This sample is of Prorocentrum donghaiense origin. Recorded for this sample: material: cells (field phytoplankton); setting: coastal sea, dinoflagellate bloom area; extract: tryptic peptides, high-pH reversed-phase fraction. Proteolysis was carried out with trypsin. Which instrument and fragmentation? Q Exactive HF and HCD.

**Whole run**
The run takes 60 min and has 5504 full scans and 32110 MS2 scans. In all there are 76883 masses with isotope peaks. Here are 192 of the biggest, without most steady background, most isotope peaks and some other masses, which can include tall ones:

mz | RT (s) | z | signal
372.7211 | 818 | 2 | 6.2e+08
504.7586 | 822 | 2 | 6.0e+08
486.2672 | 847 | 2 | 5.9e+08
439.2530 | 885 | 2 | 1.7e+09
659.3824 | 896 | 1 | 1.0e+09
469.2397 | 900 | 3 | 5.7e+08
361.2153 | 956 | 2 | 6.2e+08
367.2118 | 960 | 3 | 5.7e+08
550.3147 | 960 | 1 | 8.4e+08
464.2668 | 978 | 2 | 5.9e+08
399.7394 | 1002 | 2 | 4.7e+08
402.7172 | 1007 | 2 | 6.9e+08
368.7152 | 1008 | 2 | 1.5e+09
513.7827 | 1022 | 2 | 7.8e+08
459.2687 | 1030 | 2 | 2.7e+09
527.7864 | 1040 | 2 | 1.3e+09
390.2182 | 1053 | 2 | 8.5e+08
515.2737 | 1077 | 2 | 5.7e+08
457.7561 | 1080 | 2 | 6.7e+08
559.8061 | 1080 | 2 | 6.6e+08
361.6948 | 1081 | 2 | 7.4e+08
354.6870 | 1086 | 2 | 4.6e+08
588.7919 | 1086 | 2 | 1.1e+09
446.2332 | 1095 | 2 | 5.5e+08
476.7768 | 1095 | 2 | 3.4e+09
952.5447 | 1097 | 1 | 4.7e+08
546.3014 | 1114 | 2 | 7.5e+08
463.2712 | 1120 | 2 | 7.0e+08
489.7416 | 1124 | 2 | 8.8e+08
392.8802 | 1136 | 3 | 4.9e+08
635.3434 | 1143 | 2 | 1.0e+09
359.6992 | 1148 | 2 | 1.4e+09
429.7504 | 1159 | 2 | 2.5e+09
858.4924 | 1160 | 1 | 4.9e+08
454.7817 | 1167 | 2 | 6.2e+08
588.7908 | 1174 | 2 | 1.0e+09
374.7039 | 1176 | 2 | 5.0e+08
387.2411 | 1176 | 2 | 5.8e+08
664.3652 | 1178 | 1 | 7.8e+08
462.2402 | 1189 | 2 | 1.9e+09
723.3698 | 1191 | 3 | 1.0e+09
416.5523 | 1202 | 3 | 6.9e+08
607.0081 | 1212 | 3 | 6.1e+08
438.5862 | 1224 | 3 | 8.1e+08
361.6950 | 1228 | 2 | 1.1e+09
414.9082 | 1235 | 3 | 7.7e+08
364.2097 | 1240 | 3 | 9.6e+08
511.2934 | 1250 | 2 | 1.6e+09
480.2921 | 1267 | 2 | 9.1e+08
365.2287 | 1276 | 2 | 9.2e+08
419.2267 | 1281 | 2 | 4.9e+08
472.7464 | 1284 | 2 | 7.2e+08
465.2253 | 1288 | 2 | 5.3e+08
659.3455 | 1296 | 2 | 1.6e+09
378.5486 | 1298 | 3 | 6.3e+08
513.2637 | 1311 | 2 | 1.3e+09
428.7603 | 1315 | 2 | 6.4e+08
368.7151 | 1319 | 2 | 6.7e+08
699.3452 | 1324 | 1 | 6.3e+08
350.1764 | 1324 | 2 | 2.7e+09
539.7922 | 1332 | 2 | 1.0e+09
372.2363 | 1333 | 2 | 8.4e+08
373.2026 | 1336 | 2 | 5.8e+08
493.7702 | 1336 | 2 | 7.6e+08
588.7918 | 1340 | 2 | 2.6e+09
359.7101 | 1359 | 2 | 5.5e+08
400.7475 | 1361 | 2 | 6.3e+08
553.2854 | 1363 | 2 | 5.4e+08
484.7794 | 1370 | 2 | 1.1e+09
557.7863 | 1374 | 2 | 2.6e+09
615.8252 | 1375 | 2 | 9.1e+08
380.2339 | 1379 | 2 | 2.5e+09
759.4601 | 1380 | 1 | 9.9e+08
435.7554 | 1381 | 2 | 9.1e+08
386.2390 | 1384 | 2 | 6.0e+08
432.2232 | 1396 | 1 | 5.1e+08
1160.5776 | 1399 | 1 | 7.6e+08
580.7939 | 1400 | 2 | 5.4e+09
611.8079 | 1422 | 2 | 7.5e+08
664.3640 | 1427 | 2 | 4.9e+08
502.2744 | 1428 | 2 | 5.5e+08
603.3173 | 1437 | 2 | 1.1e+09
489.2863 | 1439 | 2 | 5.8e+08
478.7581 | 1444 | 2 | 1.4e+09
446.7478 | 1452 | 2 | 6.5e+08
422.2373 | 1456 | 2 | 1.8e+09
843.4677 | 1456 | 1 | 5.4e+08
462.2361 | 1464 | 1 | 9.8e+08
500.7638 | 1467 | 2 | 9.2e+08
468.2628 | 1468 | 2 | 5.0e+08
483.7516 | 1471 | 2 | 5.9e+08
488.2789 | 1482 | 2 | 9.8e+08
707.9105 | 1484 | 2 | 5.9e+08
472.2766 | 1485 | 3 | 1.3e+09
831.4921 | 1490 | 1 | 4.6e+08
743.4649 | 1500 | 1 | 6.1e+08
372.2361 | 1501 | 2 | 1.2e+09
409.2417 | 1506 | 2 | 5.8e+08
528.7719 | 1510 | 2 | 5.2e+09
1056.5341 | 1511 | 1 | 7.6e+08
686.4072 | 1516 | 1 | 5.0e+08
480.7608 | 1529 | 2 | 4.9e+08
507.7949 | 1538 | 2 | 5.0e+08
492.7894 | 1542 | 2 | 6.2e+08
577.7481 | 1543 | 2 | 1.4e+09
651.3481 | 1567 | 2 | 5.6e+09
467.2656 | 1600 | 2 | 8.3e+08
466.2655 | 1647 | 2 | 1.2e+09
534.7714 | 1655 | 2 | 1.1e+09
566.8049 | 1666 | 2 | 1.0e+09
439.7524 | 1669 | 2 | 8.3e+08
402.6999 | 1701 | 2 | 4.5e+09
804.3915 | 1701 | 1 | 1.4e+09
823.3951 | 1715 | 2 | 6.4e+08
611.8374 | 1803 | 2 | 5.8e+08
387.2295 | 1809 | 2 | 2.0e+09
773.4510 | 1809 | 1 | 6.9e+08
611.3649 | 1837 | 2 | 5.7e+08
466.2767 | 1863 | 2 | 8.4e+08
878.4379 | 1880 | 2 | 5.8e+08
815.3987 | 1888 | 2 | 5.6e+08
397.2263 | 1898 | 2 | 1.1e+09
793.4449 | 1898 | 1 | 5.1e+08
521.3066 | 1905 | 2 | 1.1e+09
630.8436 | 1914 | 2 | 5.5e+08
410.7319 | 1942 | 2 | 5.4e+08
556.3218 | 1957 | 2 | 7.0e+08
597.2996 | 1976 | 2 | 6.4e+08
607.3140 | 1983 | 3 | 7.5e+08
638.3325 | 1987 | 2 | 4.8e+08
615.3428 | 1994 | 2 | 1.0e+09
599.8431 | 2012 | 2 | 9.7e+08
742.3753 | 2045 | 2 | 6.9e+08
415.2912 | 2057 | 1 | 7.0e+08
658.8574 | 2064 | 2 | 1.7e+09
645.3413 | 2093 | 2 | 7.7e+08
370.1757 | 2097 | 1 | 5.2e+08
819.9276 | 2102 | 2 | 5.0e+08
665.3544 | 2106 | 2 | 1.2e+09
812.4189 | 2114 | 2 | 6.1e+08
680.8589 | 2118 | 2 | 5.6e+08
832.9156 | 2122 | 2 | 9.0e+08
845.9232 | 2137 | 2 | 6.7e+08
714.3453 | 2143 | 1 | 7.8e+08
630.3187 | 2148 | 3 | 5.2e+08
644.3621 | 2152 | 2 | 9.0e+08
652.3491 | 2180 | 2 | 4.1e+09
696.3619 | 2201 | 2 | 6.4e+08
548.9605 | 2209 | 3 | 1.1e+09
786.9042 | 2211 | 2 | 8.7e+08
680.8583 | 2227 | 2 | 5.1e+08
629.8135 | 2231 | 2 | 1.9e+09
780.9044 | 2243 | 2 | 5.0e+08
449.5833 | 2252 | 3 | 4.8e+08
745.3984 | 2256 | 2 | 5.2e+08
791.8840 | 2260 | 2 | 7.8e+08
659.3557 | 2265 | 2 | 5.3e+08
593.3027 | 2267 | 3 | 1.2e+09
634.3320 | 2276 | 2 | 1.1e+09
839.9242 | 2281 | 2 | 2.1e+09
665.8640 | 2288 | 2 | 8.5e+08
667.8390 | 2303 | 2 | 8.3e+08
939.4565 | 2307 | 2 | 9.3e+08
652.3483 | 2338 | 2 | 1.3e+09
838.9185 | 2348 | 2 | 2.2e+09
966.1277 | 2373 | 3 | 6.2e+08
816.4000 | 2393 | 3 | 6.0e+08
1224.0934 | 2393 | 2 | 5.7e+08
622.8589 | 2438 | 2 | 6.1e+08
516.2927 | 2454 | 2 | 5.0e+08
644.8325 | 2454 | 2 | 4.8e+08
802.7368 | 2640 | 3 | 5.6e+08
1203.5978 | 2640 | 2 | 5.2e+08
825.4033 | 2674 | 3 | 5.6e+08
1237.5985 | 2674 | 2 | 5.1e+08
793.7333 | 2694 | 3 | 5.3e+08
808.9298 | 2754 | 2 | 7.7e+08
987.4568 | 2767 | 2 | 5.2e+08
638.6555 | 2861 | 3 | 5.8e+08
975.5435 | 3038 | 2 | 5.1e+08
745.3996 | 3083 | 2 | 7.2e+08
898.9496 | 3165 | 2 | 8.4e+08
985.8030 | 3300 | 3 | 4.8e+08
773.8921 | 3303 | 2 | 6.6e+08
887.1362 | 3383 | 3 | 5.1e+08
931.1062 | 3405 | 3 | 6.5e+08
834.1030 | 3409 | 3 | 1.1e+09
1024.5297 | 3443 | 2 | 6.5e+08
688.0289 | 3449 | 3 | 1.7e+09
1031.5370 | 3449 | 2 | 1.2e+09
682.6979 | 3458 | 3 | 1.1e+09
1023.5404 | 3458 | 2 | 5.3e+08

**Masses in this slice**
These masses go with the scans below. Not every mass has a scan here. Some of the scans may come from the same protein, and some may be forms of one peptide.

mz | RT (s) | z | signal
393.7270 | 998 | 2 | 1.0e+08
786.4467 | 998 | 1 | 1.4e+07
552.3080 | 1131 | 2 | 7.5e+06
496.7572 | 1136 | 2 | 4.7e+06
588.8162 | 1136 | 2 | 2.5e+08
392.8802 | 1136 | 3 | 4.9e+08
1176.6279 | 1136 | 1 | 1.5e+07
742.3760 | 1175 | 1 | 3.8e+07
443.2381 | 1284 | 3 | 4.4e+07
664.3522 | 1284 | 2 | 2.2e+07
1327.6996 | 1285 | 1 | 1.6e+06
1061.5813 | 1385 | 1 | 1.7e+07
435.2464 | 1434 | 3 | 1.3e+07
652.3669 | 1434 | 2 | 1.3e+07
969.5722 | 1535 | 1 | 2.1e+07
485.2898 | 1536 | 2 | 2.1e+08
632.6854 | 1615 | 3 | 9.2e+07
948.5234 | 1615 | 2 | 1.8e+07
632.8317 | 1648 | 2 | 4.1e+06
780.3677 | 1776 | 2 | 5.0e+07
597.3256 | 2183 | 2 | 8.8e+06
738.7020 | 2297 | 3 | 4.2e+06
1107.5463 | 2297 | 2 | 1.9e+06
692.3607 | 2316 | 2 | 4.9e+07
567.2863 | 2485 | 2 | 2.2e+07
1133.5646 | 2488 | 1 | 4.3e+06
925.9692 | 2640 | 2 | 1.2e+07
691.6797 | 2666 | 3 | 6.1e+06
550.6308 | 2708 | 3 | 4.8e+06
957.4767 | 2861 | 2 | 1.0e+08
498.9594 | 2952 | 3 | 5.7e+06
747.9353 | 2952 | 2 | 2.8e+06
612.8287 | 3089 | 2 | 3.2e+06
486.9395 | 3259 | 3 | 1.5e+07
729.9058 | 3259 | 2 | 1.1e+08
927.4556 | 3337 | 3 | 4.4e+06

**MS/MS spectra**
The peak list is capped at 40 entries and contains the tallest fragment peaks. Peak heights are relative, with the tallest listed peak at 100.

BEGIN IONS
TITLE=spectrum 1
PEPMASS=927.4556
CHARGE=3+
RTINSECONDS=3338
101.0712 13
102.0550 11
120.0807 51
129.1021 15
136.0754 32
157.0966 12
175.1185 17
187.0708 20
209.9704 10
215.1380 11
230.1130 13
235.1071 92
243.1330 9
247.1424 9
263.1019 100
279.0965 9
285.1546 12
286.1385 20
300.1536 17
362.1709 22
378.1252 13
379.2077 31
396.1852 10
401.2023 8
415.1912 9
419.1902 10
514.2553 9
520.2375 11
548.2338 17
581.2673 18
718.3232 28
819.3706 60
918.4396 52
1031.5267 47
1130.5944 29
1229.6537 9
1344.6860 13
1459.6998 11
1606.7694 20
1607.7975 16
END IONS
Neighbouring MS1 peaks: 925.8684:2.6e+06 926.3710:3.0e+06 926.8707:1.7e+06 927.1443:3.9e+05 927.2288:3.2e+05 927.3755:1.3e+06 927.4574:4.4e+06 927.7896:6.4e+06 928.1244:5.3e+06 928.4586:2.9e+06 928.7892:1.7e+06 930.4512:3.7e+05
ID: DFVGELTQQGVFDDVVIVTHSDFGR
Confidence in the match: 99%
Not ruled out: none in contention
Source protein: Apple domain-containing protein (PCOR1329_LOCUS83017, A0ABN9YAN4, Prorocentrum cordatum)
Marked peaks: 175.1185 = y1 | 379.2077 = y3 | 581.2673 = y5 | 718.3232 = y6 | 819.3706 = y7 | 918.4396 = y8 | 1031.5267 = y9 | 1130.5944 = y10 | 1229.6537 = y11 | 1344.6860 = y12 | 1459.6998 = y13 | 1606.7694 = y14 | 263.1019 = b2 | 362.1709 = b3 | 419.1902 = b4 | 548.2338 = b5 | 235.1071 = a2 | 520.2375 = a5 | 129.1021 = internal-VG-CO | 157.0966 = internal-VG | 187.0708 = internal-GE | 215.1380 = internal-LT | 230.1130 = internal-TQ | 243.1330 = internal-EL | 247.1424 = internal-FV | 285.1546 = internal-QGV | 286.1385 = internal-VGE | 300.1536 = internal-GEL | 378.1252 = internal-FDD | 401.2023 = internal-GELT | 415.1912 = internal-TQQG | 101.0712 = Imm-Q | 102.0550 = Imm-E | 120.0807 = Imm-F

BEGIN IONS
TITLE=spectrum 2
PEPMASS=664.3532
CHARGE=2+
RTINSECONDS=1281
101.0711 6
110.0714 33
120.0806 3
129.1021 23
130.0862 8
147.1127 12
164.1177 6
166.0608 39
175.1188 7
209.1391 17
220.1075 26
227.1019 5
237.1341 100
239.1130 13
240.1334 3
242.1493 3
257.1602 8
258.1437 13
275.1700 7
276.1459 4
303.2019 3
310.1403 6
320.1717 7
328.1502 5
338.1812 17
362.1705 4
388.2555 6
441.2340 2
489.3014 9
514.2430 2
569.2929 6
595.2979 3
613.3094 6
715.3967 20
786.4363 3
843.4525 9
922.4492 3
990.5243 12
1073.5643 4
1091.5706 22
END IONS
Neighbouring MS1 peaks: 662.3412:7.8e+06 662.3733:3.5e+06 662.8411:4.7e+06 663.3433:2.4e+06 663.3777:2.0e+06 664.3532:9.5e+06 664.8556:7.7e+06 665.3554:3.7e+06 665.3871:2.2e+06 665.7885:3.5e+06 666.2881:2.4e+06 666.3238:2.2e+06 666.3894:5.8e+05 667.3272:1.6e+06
ID: VHTFGAPETLQK
Confidence in the match: 99%
Not ruled out: none in contention
Source protein: Branched-chain-amino-acid transaminase (PCOR1329_LOCUS11656, A0ABN9QG74, Prorocentrum cordatum)
Marked peaks: 147.1127 = y1 | 275.1700 = y2 | 388.2555 = y3 | 489.3014 = y4 | 715.3967 = y6 | 786.4363 = y7 | 843.4525 = y8 | 990.5243 = y9 | 1091.5706 = y10 | 237.1341 = b2 | 338.1812 = b3 | 613.3094 = b6 | 129.1021 = y1-H2O | 130.0862 = y1-NH3 | 257.1602 = y2-H2O | 258.1437 = y2-NH3 | 1073.5643 = y10-H2O | 320.1717 = b3-H2O | 595.2979 = b6-H2O | 922.4492 = b9-H2O | 209.1391 = a2 | 227.1019 = internal-PE | 239.1130 = internal-HT | 242.1493 = internal-LQ | 310.1403 = internal-PET-H2O | 328.1502 = internal-PET | 441.2340 = internal-PETL | 569.2929 = internal-PETLQ | 101.0711 = Imm-Q | 110.0714 = Imm-H | 120.0806 = Imm-F

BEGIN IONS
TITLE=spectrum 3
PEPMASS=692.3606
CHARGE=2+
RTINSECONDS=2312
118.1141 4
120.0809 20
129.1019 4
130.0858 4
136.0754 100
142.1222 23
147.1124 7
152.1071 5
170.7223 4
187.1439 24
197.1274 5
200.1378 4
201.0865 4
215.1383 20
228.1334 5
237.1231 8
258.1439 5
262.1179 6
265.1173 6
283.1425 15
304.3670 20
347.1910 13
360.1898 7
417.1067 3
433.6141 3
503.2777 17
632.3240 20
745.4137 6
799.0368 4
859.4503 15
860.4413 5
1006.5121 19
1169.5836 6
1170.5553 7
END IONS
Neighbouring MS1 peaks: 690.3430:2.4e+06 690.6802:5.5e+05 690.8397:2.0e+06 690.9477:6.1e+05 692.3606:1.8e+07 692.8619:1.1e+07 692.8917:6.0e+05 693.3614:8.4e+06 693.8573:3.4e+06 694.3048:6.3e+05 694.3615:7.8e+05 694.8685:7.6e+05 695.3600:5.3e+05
ID: LTYFNIE(me)AAAEK
Confidence in the match: 50%
Not ruled out: another sequence or form, 50%
Source protein: Glutathione transferase (PCOR1329_LOCUS76872, A0ABN9XHW8, Prorocentrum cordatum), if the peptide is right
Marked peaks: 147.1124 = y1 | 347.1910 = y3 | 632.3240 = y6 | 745.4137 = y7 | 859.4503 = y8 | 1006.5121 = y9 | 1169.5836 = y10 | 215.1383 = b2 | 129.1019 = y1-H2O | 130.0858 = y1-NH3 | 258.1439 = y2-H2O | 197.1274 = b2-H2O | 360.1898 = b3-H2O | 187.1439 = a2 | 200.1378 = internal-NI-CO | 201.0865 = internal-AE | 228.1334 = internal-NI | 237.1231 = internal-TY-CO | 262.1179 = internal-FN | 265.1173 = internal-TY | 120.0809 = Imm-F | 136.0754 = Imm-Y

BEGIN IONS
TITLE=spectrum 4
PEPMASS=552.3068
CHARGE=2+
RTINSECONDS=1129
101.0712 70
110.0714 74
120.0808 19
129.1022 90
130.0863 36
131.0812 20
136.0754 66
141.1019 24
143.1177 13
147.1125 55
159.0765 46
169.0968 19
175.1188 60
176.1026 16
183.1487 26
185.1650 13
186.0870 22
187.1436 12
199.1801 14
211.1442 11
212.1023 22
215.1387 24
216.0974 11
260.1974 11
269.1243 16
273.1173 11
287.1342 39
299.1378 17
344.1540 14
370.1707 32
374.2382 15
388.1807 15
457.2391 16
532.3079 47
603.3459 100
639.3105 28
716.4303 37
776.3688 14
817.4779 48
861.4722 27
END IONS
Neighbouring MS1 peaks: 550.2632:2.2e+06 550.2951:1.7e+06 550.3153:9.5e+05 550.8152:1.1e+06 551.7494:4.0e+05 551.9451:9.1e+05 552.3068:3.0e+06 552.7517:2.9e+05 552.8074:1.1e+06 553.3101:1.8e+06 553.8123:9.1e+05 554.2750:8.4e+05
ID: TGQTIAGTNIK
Confidence in the match: 99%
Not ruled out: none in contention
Source protein: TGS domain-containing protein (PCOR1329_LOCUS53156, A0ABN9V3F9, Prorocentrum cordatum)
Marked peaks: 147.1125 = y1 | 260.1974 = y2 | 374.2382 = y3 | 532.3079 = y5 | 603.3459 = y6 | 716.4303 = y7 | 817.4779 = y8 | 159.0765 = b2 | 287.1342 = b3 | 388.1807 = b4 | 129.1022 = y1-H2O | 130.0863 = y1-NH3 | 269.1243 = b3-H2O | 370.1707 = b4-H2O | 131.0812 = a2 | 186.0870 = internal-GQ | 187.1436 = internal-TI-CO | 215.1387 = internal-TI | 216.0974 = internal-TN | 273.1173 = internal-GTN | 344.1540 = internal-AGTN | 101.0712 = Imm-Q

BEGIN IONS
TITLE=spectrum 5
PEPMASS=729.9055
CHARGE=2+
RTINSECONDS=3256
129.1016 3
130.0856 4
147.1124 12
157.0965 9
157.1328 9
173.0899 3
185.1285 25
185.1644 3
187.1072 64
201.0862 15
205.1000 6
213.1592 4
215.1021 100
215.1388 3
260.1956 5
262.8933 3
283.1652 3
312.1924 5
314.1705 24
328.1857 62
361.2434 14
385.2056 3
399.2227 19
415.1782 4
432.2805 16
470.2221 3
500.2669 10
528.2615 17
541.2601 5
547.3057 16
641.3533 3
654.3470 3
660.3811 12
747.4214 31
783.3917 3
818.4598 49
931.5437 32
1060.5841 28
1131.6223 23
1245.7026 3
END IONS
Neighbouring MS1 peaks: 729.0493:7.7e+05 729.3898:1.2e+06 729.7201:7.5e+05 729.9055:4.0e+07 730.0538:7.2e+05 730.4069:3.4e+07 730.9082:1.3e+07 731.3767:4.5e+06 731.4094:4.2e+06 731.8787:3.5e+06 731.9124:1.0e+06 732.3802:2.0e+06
ID: DVLAELIQKMWI
Confidence in the match: 85%
Not ruled out: another sequence or form, 15%
Source protein: RRM domain-containing protein (PCOR1329_LOCUS17088, A0ABN9R669, Prorocentrum cordatum)
Marked peaks: 818.4598 = y6 | 931.5437 = y7 | 1060.5841 = y8 | 1131.6223 = y9 | 215.1021 = b2 | 328.1857 = b3 | 399.2227 = b4 | 528.2615 = b5 | 641.3533 = b6 | 187.1072 = a2 | 500.2669 = a5 | 157.1328 = internal-LA-CO | 173.0899 = internal-AE-CO | 185.1285 = internal-LA | 185.1644 = internal-VL-CO | 201.0862 = internal-AE | 213.1592 = internal-VL | 314.1705 = internal-LAE

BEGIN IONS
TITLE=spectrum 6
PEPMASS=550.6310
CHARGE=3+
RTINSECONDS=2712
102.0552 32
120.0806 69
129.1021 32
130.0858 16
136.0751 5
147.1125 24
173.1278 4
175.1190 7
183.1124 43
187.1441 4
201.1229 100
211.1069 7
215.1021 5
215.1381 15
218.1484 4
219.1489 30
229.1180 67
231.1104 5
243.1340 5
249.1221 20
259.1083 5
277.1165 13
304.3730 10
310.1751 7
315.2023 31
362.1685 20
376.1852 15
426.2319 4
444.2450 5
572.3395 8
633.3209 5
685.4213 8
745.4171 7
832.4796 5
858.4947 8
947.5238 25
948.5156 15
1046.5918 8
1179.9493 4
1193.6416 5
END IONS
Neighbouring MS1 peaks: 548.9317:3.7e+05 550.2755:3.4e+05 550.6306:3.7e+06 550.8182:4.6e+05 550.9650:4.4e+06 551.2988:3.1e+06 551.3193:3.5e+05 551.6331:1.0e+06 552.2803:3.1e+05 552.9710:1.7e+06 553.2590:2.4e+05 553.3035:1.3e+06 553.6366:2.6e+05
ID: EVVEFVDFLKEPAK
Confidence in the match: 99%
Not ruled out: none in contention
Source protein: AAA+ ATPase domain-containing protein (PCOR1329_LOCUS22115, A0ABN9RMN8, Prorocentrum cordatum)
Marked peaks: 147.1125 = y1 | 218.1484 = y2 | 315.2023 = y3 | 444.2450 = y4 | 572.3395 = y5 | 685.4213 = y6 | 832.4796 = y7 | 947.5238 = y8 | 1046.5918 = y9 | 1193.6416 = y10 | 229.1180 = b2 | 129.1021 = y1-H2O | 130.0858 = y1-NH3 | 426.2319 = y4-H2O | 211.1069 = b2-H2O | 310.1751 = b3-H2O | 102.0552 = a1 | 201.1229 = a2 | 215.1021 = internal-VD | 249.1221 = internal-EF-CO | 259.1083 = internal-EF-H2O | 277.1165 = internal-EF | 362.1685 = internal-FVD | 376.1852 = internal-VEF | 120.0806 = Imm-F

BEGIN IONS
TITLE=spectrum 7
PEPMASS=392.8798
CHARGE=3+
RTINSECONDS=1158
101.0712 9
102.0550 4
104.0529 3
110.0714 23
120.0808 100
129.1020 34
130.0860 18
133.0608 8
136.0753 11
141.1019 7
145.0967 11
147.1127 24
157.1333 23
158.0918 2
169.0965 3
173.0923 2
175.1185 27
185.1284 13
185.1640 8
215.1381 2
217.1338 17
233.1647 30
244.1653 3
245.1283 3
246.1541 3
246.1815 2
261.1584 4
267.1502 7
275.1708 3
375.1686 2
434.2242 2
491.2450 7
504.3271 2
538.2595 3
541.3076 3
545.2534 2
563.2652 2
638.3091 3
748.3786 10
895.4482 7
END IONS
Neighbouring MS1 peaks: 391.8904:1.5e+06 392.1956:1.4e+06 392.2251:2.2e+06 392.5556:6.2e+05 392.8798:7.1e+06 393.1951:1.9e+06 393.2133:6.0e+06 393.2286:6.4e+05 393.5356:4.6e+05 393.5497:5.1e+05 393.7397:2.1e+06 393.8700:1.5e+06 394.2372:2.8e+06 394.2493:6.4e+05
ID: IAPFGKEDTAK
Confidence in the match: 99%
Not ruled out: none in contention
Source protein: RNase H type-1 domain-containing protein (PCOR1329_LOCUS58942, A0ABN9VN28, Prorocentrum cordatum)
Marked peaks: 147.1127 = y1 | 434.2242 = y4 | 563.2652 = y5 | 748.3786 = y7 | 895.4482 = y8 | 185.1284 = b2 | 129.1020 = y1-H2O | 130.0860 = y1-NH3 | 545.2534 = y5-H2O | 157.1333 = a2 | 141.1019 = internal-AP-CO | 145.0967 = internal-TA-CO | 169.0965 = internal-AP | 173.0923 = internal-TA | 217.1338 = internal-PF-CO | 245.1283 = internal-PF | 102.0550 = Imm-E | 120.0808 = Imm-F

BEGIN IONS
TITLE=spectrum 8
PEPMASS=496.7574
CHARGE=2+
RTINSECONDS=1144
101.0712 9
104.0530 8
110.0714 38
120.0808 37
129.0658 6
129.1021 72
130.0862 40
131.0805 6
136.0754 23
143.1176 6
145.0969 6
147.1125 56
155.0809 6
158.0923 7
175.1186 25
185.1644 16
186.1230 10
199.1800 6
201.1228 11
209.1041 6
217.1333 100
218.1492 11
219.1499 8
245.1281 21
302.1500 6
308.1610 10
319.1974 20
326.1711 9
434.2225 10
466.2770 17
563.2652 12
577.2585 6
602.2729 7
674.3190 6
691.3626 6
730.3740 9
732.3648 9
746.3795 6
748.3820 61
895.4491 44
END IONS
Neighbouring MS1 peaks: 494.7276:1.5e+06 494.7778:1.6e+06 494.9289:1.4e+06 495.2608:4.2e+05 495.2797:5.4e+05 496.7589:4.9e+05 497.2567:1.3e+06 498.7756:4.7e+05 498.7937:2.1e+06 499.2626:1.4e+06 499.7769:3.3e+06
Against scan 7, this peptide measures about 184.12 Da lighter. The two peak together, so the shorter may have broken off the longer in the ion source. The peaks in common include that scan's y1, y4, y5, y7 and y8.
ID: PFGKEDTAK
Confidence in the match: 99%
Not ruled out: none in contention
Source protein: RNase H type-1 domain-containing protein (PCOR1329_LOCUS58942, A0ABN9VN28, Prorocentrum cordatum)
Marked peaks: 147.1125 = y1 | 218.1492 = y2 | 319.1974 = y3 | 434.2225 = y4 | 563.2652 = y5 | 691.3626 = y6 | 748.3820 = y7 | 895.4491 = y8 | 245.1281 = b2 | 302.1500 = b3 | 674.3190 = b6 | 129.1021 = y1-H2O | 130.0862 = y1-NH3 | 201.1228 = y2-NH3 | 209.1041 = y4-NH3²⁺ | 730.3740 = y7-H2O | 217.1333 = a2 | 186.1230 = internal-GK | 120.0808 = Imm-F

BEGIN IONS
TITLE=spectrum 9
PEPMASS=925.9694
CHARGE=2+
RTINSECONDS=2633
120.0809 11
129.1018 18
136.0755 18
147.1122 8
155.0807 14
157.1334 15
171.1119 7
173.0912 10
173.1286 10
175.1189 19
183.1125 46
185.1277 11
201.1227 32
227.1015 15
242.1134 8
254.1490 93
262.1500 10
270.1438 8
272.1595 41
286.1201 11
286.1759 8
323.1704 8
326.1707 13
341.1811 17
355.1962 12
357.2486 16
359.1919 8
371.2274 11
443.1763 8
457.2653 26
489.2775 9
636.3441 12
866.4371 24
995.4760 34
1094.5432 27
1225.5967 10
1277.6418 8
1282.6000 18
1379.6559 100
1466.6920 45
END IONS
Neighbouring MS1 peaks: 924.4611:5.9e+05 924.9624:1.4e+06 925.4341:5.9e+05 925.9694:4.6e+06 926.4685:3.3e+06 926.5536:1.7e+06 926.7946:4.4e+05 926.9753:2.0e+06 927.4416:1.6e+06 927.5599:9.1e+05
ID: no peptide assigned

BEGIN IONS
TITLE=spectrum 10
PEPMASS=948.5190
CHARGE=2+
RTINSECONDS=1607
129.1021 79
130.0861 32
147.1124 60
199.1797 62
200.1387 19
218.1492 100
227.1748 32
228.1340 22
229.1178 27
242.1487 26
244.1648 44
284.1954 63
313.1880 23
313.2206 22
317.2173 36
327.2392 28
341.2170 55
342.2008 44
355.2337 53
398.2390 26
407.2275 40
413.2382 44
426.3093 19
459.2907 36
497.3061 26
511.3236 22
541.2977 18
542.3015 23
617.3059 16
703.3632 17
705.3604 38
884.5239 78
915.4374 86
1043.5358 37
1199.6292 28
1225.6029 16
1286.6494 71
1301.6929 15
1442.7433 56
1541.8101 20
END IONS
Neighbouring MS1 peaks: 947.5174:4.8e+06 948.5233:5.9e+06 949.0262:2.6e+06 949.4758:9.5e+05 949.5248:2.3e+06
ID: IIGAVGVSGVKPDEDAAVAK
Confidence in the match: 90%
Not ruled out: none in contention
Source protein: Heme-binding protein (PCOR1329_LOCUS85082, A0ABN9YE55, Prorocentrum cordatum)
Marked peaks: 147.1124 = y1 | 218.1492 = y2 | 317.2173 = y3 | 459.2907 = y5 | 703.3632 = y7 | 915.4374 = y9 | 1043.5358 = y10 | 1199.6292 = y12 | 1286.6494 = y13 | 1442.7433 = y15 | 1541.8101 = y16 | 227.1748 = b2 | 284.1954 = b3 | 355.2337 = b4 | 511.3236 = b6 | 129.1021 = y1-H2O | 130.0861 = y1-NH3 | 200.1387 = y2-H2O | 199.1797 = a2 | 327.2392 = a4 | 228.1340 = internal-GAV | 242.1487 = internal-IGA | 313.1880 = internal-AAVA | 341.2170 = internal-IGAV

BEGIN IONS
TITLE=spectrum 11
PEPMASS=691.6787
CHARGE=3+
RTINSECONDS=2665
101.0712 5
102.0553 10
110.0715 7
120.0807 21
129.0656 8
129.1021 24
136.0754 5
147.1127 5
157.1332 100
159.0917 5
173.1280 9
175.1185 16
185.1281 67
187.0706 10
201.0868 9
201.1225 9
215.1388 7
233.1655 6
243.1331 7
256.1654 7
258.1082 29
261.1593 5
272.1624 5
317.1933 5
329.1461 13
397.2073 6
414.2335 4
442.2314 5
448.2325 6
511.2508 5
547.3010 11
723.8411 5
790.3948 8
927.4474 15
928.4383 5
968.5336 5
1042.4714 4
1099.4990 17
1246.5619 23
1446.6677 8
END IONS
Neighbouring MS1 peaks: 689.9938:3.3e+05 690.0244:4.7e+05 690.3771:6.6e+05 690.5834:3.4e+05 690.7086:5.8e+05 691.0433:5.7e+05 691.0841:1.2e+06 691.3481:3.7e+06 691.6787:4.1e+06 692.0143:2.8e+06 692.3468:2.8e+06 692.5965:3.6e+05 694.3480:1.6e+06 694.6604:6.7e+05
ID: ALAGEALSIFGDHQDVMAAR picked at isotope +1
Confidence in the match: 99%
Not ruled out: none in contention
Source protein: Pyruvate:ferredoxin (Flavodoxin) oxidoreductase (PCOR1329_LOCUS4591, A0ABN9PS01, Prorocentrum cordatum)
Marked peaks: 175.1185 = y1 | 317.1933 = y3 | 448.2325 = y4 | 547.3010 = y5 | 927.4474 = y8 | 1042.4714 = y9 | 1099.4990 = y10 | 1246.5619 = y11 | 1446.6677 = y13 | 723.8411 = y13²⁺ | 185.1281 = b2 | 256.1654 = b3 | 442.2314 = b5 | 157.1332 = a2 | 414.2335 = a5 | 129.0656 = internal-AG | 173.1280 = internal-LS-CO | 187.0706 = internal-GE | 201.0868 = internal-EA | 201.1225 = internal-LS | 233.1655 = internal-IF-CO | 258.1082 = internal-AGE | 261.1593 = internal-IF | 272.1624 = internal-ALS | 329.1461 = internal-AGEA | 101.0712 = Imm-Q | 102.0553 = Imm-E | 110.0715 = Imm-H | 120.0807 = Imm-F

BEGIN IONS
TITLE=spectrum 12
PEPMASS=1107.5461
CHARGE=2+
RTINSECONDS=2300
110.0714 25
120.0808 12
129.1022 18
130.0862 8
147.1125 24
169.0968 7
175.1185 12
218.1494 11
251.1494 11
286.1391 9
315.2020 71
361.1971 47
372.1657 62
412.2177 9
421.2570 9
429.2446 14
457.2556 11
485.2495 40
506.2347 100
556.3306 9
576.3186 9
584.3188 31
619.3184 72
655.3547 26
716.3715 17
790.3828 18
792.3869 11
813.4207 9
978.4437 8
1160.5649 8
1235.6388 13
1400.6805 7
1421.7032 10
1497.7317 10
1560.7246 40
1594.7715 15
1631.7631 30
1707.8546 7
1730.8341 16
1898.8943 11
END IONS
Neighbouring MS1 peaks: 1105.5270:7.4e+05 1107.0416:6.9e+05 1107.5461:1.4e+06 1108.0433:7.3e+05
ID: RSFDIPPPPIDADSEFNPAK picked at isotope +1
Confidence in the match: 99%
Not ruled out: none in contention
Source protein: phosphoglycerate mutase (2,3-diphosphoglycerate-dependent) (PCOR1329_LOCUS19983, A0ABN9REB1, Prorocentrum cordatum)
Marked peaks: 147.1125 = y1 | 218.1494 = y2 | 315.2020 = y3 | 429.2446 = y4 | 576.3186 = y5 | 792.3869 = y7 | 978.4437 = y9 | 1497.7317 = y14 | 1594.7715 = y15 | 1707.8546 = y16 | 506.2347 = b4 | 619.3184 = b5 | 716.3715 = b6 | 813.4207 = b7 | 1235.6388 = b11 | 1421.7032 = b13 | 1898.8943 = b17 | 129.1022 = y1-H2O | 130.0862 = y1-NH3 | 412.2177 = y4-NH3 | 169.0968 = internal-PA | 120.0808 = Imm-F

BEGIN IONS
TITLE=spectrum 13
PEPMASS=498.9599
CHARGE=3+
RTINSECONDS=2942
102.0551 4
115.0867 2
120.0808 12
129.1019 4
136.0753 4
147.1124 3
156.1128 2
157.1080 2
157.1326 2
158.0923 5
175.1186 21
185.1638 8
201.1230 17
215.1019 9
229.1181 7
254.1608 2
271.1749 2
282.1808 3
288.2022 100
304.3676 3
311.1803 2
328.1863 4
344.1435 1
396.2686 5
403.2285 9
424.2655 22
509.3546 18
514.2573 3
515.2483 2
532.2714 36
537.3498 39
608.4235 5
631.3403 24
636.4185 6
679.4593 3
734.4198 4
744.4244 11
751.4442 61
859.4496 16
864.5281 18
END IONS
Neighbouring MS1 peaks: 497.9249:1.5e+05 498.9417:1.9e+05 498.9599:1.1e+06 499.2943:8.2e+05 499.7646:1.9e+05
ID: RPGLIVDLVEDIR
Confidence in the match: 99%
Not ruled out: none in contention
Source protein: Deoxyhypusine synthase (PCOR1329_LOCUS69129, A0ABN9WST9, Prorocentrum cordatum)
Marked peaks: 175.1186 = y1 | 288.2022 = y2 | 403.2285 = y3 | 532.2714 = y4 | 631.3403 = y5 | 744.4244 = y6 | 859.4496 = y7 | 254.1608 = b2 | 311.1803 = b3 | 424.2655 = b4 | 537.3498 = b5 | 636.4185 = b6 | 751.4442 = b7 | 864.5281 = b8 | 157.1080 = y1-H2O | 158.0923 = y1-NH3 | 271.1749 = y2-NH3 | 514.2573 = y4-H2O | 515.2483 = y4-NH3 | 734.4198 = b7-NH3 | 396.2686 = a4 | 509.3546 = a5 | 608.4235 = a6 | 201.1230 = internal-DL-CO | 215.1019 = internal-VD | 229.1181 = internal-DL | 328.1863 = internal-IVD | 344.1435 = internal-VED | 102.0551 = Imm-E

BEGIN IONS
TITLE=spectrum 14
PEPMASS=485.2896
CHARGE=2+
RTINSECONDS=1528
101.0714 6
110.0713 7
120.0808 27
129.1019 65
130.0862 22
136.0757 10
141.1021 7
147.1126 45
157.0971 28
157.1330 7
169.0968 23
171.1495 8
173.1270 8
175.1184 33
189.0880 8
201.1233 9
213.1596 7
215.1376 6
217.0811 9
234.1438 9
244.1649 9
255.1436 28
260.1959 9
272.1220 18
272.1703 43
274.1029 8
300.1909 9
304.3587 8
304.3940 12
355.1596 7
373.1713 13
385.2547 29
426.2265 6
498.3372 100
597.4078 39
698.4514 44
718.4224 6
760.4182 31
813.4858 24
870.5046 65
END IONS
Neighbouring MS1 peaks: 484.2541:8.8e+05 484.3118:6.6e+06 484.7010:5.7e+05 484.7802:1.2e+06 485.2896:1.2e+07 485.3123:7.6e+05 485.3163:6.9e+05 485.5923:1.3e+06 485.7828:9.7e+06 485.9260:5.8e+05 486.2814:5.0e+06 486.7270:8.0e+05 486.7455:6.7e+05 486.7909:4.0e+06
ID: VGDTVIIPR
Confidence in the match: 99%
Not ruled out: none in contention
Source protein: Chaperonin 10 (PCOR1329_LOCUS14775, A0ABN9QTF7, Prorocentrum cordatum)
Marked peaks: 175.1184 = y1 | 272.1703 = y2 | 385.2547 = y3 | 498.3372 = y4 | 597.4078 = y5 | 698.4514 = y6 | 813.4858 = y7 | 870.5046 = y8 | 157.0971 = b2 | 272.1220 = b3 | 373.1713 = b4 | 255.1436 = y2-NH3 | 355.1596 = b4-H2O | 129.1019 = a2 | 173.1270 = internal-TV-CO | 189.0880 = internal-DT-CO | 201.1233 = internal-TV | 213.1596 = internal-VI | 217.0811 = internal-DT | 274.1029 = internal-GDT

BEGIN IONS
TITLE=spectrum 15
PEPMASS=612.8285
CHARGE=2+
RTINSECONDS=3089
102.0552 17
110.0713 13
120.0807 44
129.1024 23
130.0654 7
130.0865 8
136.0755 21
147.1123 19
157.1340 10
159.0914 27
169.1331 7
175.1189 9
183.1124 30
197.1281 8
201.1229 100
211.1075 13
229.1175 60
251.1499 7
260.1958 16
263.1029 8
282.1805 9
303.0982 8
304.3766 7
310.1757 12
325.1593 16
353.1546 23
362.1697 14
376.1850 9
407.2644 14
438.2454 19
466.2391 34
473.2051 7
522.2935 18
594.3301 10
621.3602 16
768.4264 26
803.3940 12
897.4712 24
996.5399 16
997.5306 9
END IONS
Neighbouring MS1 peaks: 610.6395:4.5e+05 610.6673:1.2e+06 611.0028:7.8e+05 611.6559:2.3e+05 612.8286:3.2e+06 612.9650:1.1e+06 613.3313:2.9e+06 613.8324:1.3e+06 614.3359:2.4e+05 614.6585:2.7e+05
Against scan 6, the neutral mass is about 425.23 Da lighter. Shared peaks include scan 6's b2 and y1. Shifted by that mass: scan 6's y6 to 260.1958 (y2 here), y8 to 522.2935 (y4 here), y9 to 621.3602 (y5 here), y10 to 768.4264 (y6 here).
ID: EVVEFVDFLK
Confidence in the match: 99%
Not ruled out: none in contention
Source protein: AAA+ ATPase domain-containing protein (PCOR1329_LOCUS22115, A0ABN9RMN8, Prorocentrum cordatum)
Marked peaks: 147.1123 = y1 | 260.1958 = y2 | 407.2644 = y3 | 522.2935 = y4 | 621.3602 = y5 | 768.4264 = y6 | 897.4712 = y7 | 996.5399 = y8 | 229.1175 = b2 | 129.1024 = y1-H2O | 130.0865 = y1-NH3 | 211.1075 = b2-H2O | 310.1757 = b3-H2O | 102.0552 = a1 | 201.1229 = a2 | 263.1029 = internal-DF | 362.1697 = internal-FVD | 376.1850 = internal-VEF | 120.0807 = Imm-F

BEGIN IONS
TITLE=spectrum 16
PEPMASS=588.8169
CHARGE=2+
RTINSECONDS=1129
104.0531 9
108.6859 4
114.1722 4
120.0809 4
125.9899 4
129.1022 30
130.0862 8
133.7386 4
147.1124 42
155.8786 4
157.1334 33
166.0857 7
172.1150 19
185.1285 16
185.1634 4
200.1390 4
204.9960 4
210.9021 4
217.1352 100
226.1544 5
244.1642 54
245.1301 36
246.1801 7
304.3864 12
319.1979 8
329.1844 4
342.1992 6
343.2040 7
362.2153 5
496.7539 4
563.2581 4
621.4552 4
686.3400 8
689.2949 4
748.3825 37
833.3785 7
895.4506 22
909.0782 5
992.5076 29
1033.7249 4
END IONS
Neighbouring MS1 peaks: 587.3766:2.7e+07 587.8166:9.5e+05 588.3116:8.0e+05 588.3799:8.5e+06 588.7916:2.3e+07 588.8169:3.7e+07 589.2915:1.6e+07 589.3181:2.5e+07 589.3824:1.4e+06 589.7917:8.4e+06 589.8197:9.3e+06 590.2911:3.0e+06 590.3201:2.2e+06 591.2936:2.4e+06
The same neutral mass as scan 7, in a different charge state and at about the same time. The peaks in common include that scan's b2, y1, y5, y7 and y8.
ID: IAPFGKEDTAK
Confidence in the match: 99%
Not ruled out: none in contention
Source protein: RNase H type-1 domain-containing protein (PCOR1329_LOCUS58942, A0ABN9VN28, Prorocentrum cordatum)
Marked peaks: 147.1124 = y1 | 319.1979 = y3 | 563.2581 = y5 | 748.3825 = y7 | 895.4506 = y8 | 992.5076 = y9 | 496.7539 = y9²⁺ | 185.1285 = b2 | 129.1022 = y1-H2O | 130.0862 = y1-NH3 | 200.1390 = y2-H2O | 157.1334 = a2 | 120.0809 = Imm-F

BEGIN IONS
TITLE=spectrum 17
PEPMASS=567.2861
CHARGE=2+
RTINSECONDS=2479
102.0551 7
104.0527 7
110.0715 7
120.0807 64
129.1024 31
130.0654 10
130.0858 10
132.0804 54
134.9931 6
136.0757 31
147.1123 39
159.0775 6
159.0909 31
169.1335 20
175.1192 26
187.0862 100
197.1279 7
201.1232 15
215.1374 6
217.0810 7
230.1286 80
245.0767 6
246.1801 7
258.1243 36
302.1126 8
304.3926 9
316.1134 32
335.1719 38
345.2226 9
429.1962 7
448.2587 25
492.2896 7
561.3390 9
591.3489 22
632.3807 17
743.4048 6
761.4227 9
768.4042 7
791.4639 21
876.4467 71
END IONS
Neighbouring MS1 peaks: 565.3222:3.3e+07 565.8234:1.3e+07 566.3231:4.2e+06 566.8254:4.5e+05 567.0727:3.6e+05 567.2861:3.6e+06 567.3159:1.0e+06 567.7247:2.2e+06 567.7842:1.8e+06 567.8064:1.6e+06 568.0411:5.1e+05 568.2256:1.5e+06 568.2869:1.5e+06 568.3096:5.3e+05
ID: AWDEALLGMK
Confidence in the match: 99%
Not ruled out: none in contention
Source protein: peptidylprolyl isomerase (PCOR1329_LOCUS65977, A0ABN9WFJ5, Prorocentrum cordatum)
Marked peaks: 147.1123 = y1 | 335.1719 = y3 | 448.2587 = y4 | 561.3390 = y5 | 632.3807 = y6 | 761.4227 = y7 | 876.4467 = y8 | 258.1243 = b2 | 129.1024 = y1-H2O | 130.0858 = y1-NH3 | 743.4048 = y7-H2O | 230.1286 = a2 | 217.0810 = internal-DE-CO | 245.0767 = internal-DE | 302.1126 = internal-WD | 316.1134 = internal-DEA | 429.1962 = internal-DEAL | 102.0551 = Imm-E | 104.0527 = Imm-M | 159.0909 = Imm-W

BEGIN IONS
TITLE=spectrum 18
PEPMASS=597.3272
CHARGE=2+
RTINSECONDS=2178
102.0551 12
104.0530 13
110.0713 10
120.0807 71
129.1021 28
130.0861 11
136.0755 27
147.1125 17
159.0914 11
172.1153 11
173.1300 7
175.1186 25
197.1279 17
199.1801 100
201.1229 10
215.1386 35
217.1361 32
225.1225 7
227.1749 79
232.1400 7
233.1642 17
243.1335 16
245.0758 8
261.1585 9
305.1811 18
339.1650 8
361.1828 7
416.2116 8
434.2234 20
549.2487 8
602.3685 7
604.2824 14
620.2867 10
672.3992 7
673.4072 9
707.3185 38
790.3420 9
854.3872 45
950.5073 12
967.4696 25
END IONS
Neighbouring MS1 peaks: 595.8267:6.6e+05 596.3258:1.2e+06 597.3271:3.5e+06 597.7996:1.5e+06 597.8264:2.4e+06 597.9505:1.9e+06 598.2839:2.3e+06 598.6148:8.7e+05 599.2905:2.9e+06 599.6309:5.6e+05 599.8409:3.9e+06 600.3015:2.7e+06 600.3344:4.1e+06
ID: LLIFSADEGTK
Confidence in the match: 90%
Not ruled out: none in contention
Source protein: Uncharacterized protein (PCOR1329_LOCUS42371, A0ABN9TU58, Prorocentrum cordatum)
Marked peaks: 147.1125 = y1 | 305.1811 = y3 | 434.2234 = y4 | 549.2487 = y5 | 620.2867 = y6 | 707.3185 = y7 | 854.3872 = y8 | 967.4696 = y9 | 227.1749 = b2 | 129.1021 = y1-H2O | 130.0861 = y1-NH3 | 416.2116 = y4-H2O | 199.1801 = a2 | 233.1642 = internal-IF-CO | 245.0758 = internal-DE | 261.1585 = internal-IF | 102.0551 = Imm-E | 120.0807 = Imm-F

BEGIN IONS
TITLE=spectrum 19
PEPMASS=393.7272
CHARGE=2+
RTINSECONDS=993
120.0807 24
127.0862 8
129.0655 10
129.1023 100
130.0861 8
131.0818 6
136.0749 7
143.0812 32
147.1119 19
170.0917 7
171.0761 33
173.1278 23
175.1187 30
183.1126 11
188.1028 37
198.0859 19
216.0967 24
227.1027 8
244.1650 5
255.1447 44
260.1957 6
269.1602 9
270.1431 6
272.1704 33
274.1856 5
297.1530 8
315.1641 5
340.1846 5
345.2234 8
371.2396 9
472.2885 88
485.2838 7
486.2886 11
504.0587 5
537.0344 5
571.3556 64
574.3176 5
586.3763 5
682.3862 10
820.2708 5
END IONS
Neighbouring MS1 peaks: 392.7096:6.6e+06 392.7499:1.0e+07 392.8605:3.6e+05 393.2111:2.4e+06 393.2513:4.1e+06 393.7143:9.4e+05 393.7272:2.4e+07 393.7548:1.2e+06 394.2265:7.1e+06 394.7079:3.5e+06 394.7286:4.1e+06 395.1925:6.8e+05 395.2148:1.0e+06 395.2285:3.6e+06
ID: NTVTVPR
Confidence in the match: 85%
Not ruled out: another sequence or form, 15%
Source protein: PSP proline-rich domain-containing protein (PCOR1329_LOCUS75537, A0ABN9XG28, Prorocentrum cordatum)
Marked peaks: 175.1187 = y1 | 272.1704 = y2 | 371.2396 = y3 | 472.2885 = y4 | 571.3556 = y5 | 216.0967 = b2 | 315.1641 = b3 | 255.1447 = y2-NH3 | 198.0859 = b2-H2O | 297.1530 = b3-H2O | 188.1028 = a2

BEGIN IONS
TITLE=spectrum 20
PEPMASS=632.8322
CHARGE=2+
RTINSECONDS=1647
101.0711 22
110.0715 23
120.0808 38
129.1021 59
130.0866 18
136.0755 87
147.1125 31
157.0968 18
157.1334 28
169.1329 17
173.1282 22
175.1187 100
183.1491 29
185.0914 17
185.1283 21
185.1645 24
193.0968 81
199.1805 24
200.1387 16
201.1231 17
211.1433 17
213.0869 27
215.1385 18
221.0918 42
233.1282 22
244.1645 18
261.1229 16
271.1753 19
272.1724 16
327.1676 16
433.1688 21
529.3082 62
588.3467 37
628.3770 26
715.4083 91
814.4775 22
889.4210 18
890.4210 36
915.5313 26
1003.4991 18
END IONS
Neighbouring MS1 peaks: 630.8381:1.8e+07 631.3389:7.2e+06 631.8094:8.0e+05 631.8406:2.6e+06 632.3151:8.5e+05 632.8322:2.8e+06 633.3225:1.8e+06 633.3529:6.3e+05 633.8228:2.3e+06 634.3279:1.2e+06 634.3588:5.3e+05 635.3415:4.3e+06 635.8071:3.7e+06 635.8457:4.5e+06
ID: GYETVSVGPSLR
Confidence in the match: 99%
Not ruled out: none in contention
Source protein: Peptidase A1 domain-containing protein (PCOR1329_LOCUS77586, A0ABN9XNX0, Prorocentrum cordatum)
Marked peaks: 175.1187 = y1 | 529.3082 = y5 | 628.3770 = y6 | 715.4083 = y7 | 814.4775 = y8 | 915.5313 = y9 | 221.0918 = b2 | 890.4210 = b9 | 271.1753 = y2-NH3 | 433.1688 = b4-H2O | 193.0968 = a2 | 129.1021 = internal-VG-CO | 157.0968 = internal-VG | 173.1282 = internal-TV-CO | 185.0914 = internal-PS | 201.1231 = internal-TV | 136.0755 = Imm-Y

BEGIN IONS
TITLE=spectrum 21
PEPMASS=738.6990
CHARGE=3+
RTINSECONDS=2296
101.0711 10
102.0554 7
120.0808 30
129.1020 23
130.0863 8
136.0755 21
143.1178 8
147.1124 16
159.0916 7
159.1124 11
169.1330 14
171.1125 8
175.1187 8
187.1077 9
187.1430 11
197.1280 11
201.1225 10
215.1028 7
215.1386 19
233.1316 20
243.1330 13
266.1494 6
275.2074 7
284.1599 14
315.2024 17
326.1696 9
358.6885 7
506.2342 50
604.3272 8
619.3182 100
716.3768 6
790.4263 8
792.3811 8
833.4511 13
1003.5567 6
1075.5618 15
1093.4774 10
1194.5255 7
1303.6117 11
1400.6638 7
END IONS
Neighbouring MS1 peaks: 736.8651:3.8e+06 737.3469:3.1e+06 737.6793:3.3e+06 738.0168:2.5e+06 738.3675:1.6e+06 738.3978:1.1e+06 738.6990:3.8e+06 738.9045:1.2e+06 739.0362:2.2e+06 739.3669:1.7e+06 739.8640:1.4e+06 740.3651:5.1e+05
ID: RSFDIPPPPIDADSEFNPAK picked at isotope +1
Confidence in the match: 90%
Not ruled out: none in contention
Source protein: phosphoglycerate mutase (2,3-diphosphoglycerate-dependent) (PCOR1329_LOCUS19983, A0ABN9REB1, Prorocentrum cordatum)
Marked peaks: 147.1124 = y1 | 315.2024 = y3 | 792.3811 = y7 | 1093.4774 = y10 | 1303.6117 = y12 | 1400.6638 = y13 | 506.2342 = b4 | 619.3182 = b5 | 716.3768 = b6 | 358.6885 = b6²⁺ | 129.1020 = y1-H2O | 130.0863 = y1-NH3 | 201.1225 = y2-NH3 | 326.1696 = internal-DIP | 102.0554 = Imm-E | 120.0808 = Imm-F

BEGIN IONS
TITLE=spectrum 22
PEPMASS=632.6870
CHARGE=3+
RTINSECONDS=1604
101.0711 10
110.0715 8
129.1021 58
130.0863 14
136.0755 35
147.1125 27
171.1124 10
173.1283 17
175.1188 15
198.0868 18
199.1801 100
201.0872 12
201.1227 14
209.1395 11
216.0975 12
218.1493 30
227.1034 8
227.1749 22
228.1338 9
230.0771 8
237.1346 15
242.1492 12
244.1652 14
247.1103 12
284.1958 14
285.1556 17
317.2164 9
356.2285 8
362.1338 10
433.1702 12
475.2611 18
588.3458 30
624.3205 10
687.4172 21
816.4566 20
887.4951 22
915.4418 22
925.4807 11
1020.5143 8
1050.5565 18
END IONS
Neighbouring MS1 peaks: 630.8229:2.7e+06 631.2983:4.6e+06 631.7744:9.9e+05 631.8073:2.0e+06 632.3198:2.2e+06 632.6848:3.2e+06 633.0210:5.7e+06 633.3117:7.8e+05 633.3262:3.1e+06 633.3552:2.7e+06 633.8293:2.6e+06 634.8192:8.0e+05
The same neutral mass as scan 10, at another charge and at about the same time. The peaks in common include that scan's b2, b3, y1, y2, y3 and y9.
ID: IIGAVGVSGVKPDEDAAVAK
Confidence in the match: 90%
Not ruled out: none in contention
Source protein: Heme-binding protein (PCOR1329_LOCUS85082, A0ABN9YE55, Prorocentrum cordatum)
Marked peaks: 147.1125 = y1 | 218.1493 = y2 | 317.2164 = y3 | 915.4418 = y9 | 227.1749 = b2 | 284.1958 = b3 | 129.1021 = y1-H2O | 130.0863 = y1-NH3 | 201.1227 = y2-NH3 | 588.3458 = b13-H2O²⁺ | 199.1801 = a2 | 228.1338 = internal-GAV | 242.1492 = internal-IGA | 285.1556 = internal-GAVG

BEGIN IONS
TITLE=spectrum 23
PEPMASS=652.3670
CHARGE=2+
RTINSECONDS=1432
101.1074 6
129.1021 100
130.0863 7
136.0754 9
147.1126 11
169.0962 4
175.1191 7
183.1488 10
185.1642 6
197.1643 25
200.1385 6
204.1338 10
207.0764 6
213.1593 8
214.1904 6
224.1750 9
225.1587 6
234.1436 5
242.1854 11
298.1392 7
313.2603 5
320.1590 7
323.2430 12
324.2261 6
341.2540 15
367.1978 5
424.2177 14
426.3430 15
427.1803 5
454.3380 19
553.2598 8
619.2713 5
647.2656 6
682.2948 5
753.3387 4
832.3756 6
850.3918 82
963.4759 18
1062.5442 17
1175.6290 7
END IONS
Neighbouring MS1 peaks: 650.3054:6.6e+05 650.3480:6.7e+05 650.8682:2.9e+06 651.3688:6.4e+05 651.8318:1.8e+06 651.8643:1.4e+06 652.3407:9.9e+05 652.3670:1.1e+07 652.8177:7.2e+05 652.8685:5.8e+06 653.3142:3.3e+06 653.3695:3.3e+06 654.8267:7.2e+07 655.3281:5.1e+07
ID: KLVIPAEEGYGK
Confidence in the match: 99%
Not ruled out: none in contention
Source protein: peptidylprolyl isomerase (PCOR1329_LOCUS13502, A0ABN9QRH8, Prorocentrum cordatum)
Marked peaks: 147.1126 = y1 | 204.1338 = y2 | 367.1978 = y3 | 424.2177 = y4 | 553.2598 = y5 | 753.3387 = y7 | 850.3918 = y8 | 963.4759 = y9 | 1062.5442 = y10 | 1175.6290 = y11 | 242.1854 = b2 | 341.2540 = b3 | 454.3380 = b4 | 129.1021 = y1-H2O | 130.0863 = y1-NH3 | 832.3756 = y8-H2O | 224.1750 = b2-H2O | 225.1587 = b2-NH3 | 323.2430 = b3-H2O | 324.2261 = b3-NH3 | 101.1074 = a1 | 214.1904 = a2 | 313.2603 = a3 | 426.3430 = a4 | 169.0962 = internal-PA | 185.1642 = internal-LV-CO | 213.1593 = internal-LV | 298.1392 = internal-PAE | 427.1803 = internal-PAEE | 647.2656 = internal-PAEEGY | 136.0754 = Imm-Y

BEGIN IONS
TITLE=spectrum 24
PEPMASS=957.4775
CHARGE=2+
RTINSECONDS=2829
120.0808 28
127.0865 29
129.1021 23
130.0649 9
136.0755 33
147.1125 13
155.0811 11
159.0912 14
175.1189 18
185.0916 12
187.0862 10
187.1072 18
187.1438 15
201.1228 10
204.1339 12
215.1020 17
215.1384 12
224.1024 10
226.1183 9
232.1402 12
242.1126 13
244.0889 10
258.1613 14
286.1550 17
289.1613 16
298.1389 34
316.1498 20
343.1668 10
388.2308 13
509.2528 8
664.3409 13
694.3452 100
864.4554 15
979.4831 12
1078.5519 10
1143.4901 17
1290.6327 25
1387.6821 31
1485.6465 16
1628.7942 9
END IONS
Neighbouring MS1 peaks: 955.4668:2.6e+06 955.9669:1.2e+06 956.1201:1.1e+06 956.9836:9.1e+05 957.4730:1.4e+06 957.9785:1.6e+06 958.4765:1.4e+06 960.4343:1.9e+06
ID: VWGPSPPDVDTVFEVGGR
Confidence in the match: 99%
Not ruled out: none in contention
Source protein: Apple domain-containing protein (PCOR1329_LOCUS83017, A0ABN9YAN4, Prorocentrum cordatum)
Marked peaks: 175.1189 = y1 | 232.1402 = y2 | 289.1613 = y3 | 388.2308 = y4 | 664.3409 = y6 | 864.4554 = y8 | 979.4831 = y9 | 1078.5519 = y10 | 1290.6327 = y12 | 1387.6821 = y13 | 694.3452 = y13²⁺ | 1628.7942 = y16 | 286.1550 = b2 | 509.2528 = b5-H2O | 258.1613 = a2 | 127.0865 = internal-GP-CO | 155.0811 = internal-GP | 185.0916 = internal-PS | 187.1072 = internal-DV-CO | 201.1228 = internal-TV | 215.1020 = internal-DV | 224.1024 = internal-GPS-H2O | 242.1126 = internal-GPS | 298.1389 = internal-VDT-H2O | 316.1498 = internal-VDT | 120.0808 = Imm-F | 159.0912 = Imm-W

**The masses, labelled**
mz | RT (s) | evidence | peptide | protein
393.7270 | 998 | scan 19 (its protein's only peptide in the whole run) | NTVTVPR | PSP proline-rich domain-containing protein (A0ABN9XG28) (rests on one peptide)
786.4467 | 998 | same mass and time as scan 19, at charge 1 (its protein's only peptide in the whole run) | NTVTVPR | PSP proline-rich domain-containing protein (A0ABN9XG28) (rests on one peptide)
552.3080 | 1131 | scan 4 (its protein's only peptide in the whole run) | TGQTIAGTNIK | TGS domain-containing protein (A0ABN9V3F9) (rests on one peptide)
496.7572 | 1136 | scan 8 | PFGKEDTAK | RNase H type-1 domain-containing protein (A0ABN9VN28)
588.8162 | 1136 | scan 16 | IAPFGKEDTAK | RNase H type-1 domain-containing protein (A0ABN9VN28)
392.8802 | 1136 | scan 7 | IAPFGKEDTAK | RNase H type-1 domain-containing protein (A0ABN9VN28)
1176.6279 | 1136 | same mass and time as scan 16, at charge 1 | IAPFGKEDTAK | RNase H type-1 domain-containing protein (A0ABN9VN28)
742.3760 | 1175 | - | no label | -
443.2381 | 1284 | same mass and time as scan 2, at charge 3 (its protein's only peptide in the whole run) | VHTFGAPETLQK | Branched-chain-amino-acid transaminase (A0ABN9QG74) (rests on one peptide)
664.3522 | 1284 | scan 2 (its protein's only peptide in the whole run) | VHTFGAPETLQK | Branched-chain-amino-acid transaminase (A0ABN9QG74) (rests on one peptide)
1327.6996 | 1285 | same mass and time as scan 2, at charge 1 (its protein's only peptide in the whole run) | VHTFGAPETLQK | Branched-chain-amino-acid transaminase (A0ABN9QG74) (rests on one peptide)
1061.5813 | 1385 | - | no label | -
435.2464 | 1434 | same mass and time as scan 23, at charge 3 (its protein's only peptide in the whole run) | KLVIPAEEGYGK | peptidylprolyl isomerase (A0ABN9QRH8) (rests on one peptide)
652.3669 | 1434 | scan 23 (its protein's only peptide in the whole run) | KLVIPAEEGYGK | peptidylprolyl isomerase (A0ABN9QRH8) (rests on one peptide)
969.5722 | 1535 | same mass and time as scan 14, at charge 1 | VGDTVIIPR | Chaperonin 10 (A0ABN9QTF7)
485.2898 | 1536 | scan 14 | VGDTVIIPR | Chaperonin 10 (A0ABN9QTF7)
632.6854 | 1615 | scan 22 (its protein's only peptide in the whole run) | IIGAVGVSGVKPDEDAAVAK | Heme-binding protein (A0ABN9YE55) (rests on one peptide)
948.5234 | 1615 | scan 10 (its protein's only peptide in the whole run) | IIGAVGVSGVKPDEDAAVAK | Heme-binding protein (A0ABN9YE55) (rests on one peptide)
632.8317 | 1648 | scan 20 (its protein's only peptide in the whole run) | GYETVSVGPSLR | Peptidase A1 domain-containing protein (A0ABN9XNX0) (rests on one peptide)
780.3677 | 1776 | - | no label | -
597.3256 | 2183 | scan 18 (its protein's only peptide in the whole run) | LLIFSADEGTK | Uncharacterized protein (A0ABN9TU58) (rests on one peptide)
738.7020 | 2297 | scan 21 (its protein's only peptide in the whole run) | RSFDIPPPPIDADSEFNPAK picked at isotope +1 | phosphoglycerate mutase (2,3-diphosphoglycerate-dependent) (A0ABN9REB1) (rests on one peptide)
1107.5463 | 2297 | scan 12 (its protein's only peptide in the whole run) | RSFDIPPPPIDADSEFNPAK picked at isotope +1 | phosphoglycerate mutase (2,3-diphosphoglycerate-dependent) (A0ABN9REB1) (rests on one peptide)
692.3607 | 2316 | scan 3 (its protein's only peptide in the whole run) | LTYFNIE(me)AAAEK (uncertain) | Glutathione transferase (A0ABN9XHW8), if the peptide is right (rests on one peptide)
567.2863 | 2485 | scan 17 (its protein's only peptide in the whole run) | AWDEALLGMK | peptidylprolyl isomerase (A0ABN9WFJ5) (rests on one peptide)
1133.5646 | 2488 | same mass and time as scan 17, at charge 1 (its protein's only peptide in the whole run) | AWDEALLGMK | peptidylprolyl isomerase (A0ABN9WFJ5) (rests on one peptide)
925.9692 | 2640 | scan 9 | no label | -
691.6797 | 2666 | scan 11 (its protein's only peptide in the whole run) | ALAGEALSIFGDHQDVMAAR picked at isotope +1 | Pyruvate:ferredoxin (Flavodoxin) oxidoreductase (A0ABN9PS01) (rests on one peptide)
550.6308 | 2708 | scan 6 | EVVEFVDFLKEPAK | AAA+ ATPase domain-containing protein (A0ABN9RMN8)
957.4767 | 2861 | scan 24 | VWGPSPPDVDTVFEVGGR | Apple domain-containing protein (A0ABN9YAN4)
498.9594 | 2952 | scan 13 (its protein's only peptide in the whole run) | RPGLIVDLVEDIR | Deoxyhypusine synthase (A0ABN9WST9) (rests on one peptide)
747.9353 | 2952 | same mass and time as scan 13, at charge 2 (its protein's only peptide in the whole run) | RPGLIVDLVEDIR | Deoxyhypusine synthase (A0ABN9WST9) (rests on one peptide)
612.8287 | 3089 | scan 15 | EVVEFVDFLK | AAA+ ATPase domain-containing protein (A0ABN9RMN8)
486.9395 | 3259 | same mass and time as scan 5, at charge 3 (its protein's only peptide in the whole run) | DVLAELIQKMWI | RRM domain-containing protein (A0ABN9R669) (rests on one peptide)
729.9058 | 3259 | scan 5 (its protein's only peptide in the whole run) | DVLAELIQKMWI | RRM domain-containing protein (A0ABN9R669) (rests on one peptide)
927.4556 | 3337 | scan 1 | DFVGELTQQGVFDDVVIVTHSDFGR | Apple domain-containing protein (A0ABN9YAN4)

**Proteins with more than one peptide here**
- Scans 1 and 24: 2 peptides of Apple domain-containing protein (PCOR1329_LOCUS83017, A0ABN9YAN4, Prorocentrum cordatum). These scans cover residues 1023-1040 and 1679-1703 of its 1800 residues.
- Scans 6 and 15: 2 peptides of AAA+ ATPase domain-containing protein (PCOR1329_LOCUS22115, A0ABN9RMN8, Prorocentrum cordatum). These scans cover residues 310-323 of its 536 residues.
- Scans 7, 8 and 16: 2 peptides of RNase H type-1 domain-containing protein (PCOR1329_LOCUS58942, A0ABN9VN28, Prorocentrum cordatum). These scans cover residues 1014-1024 of its 1112 residues.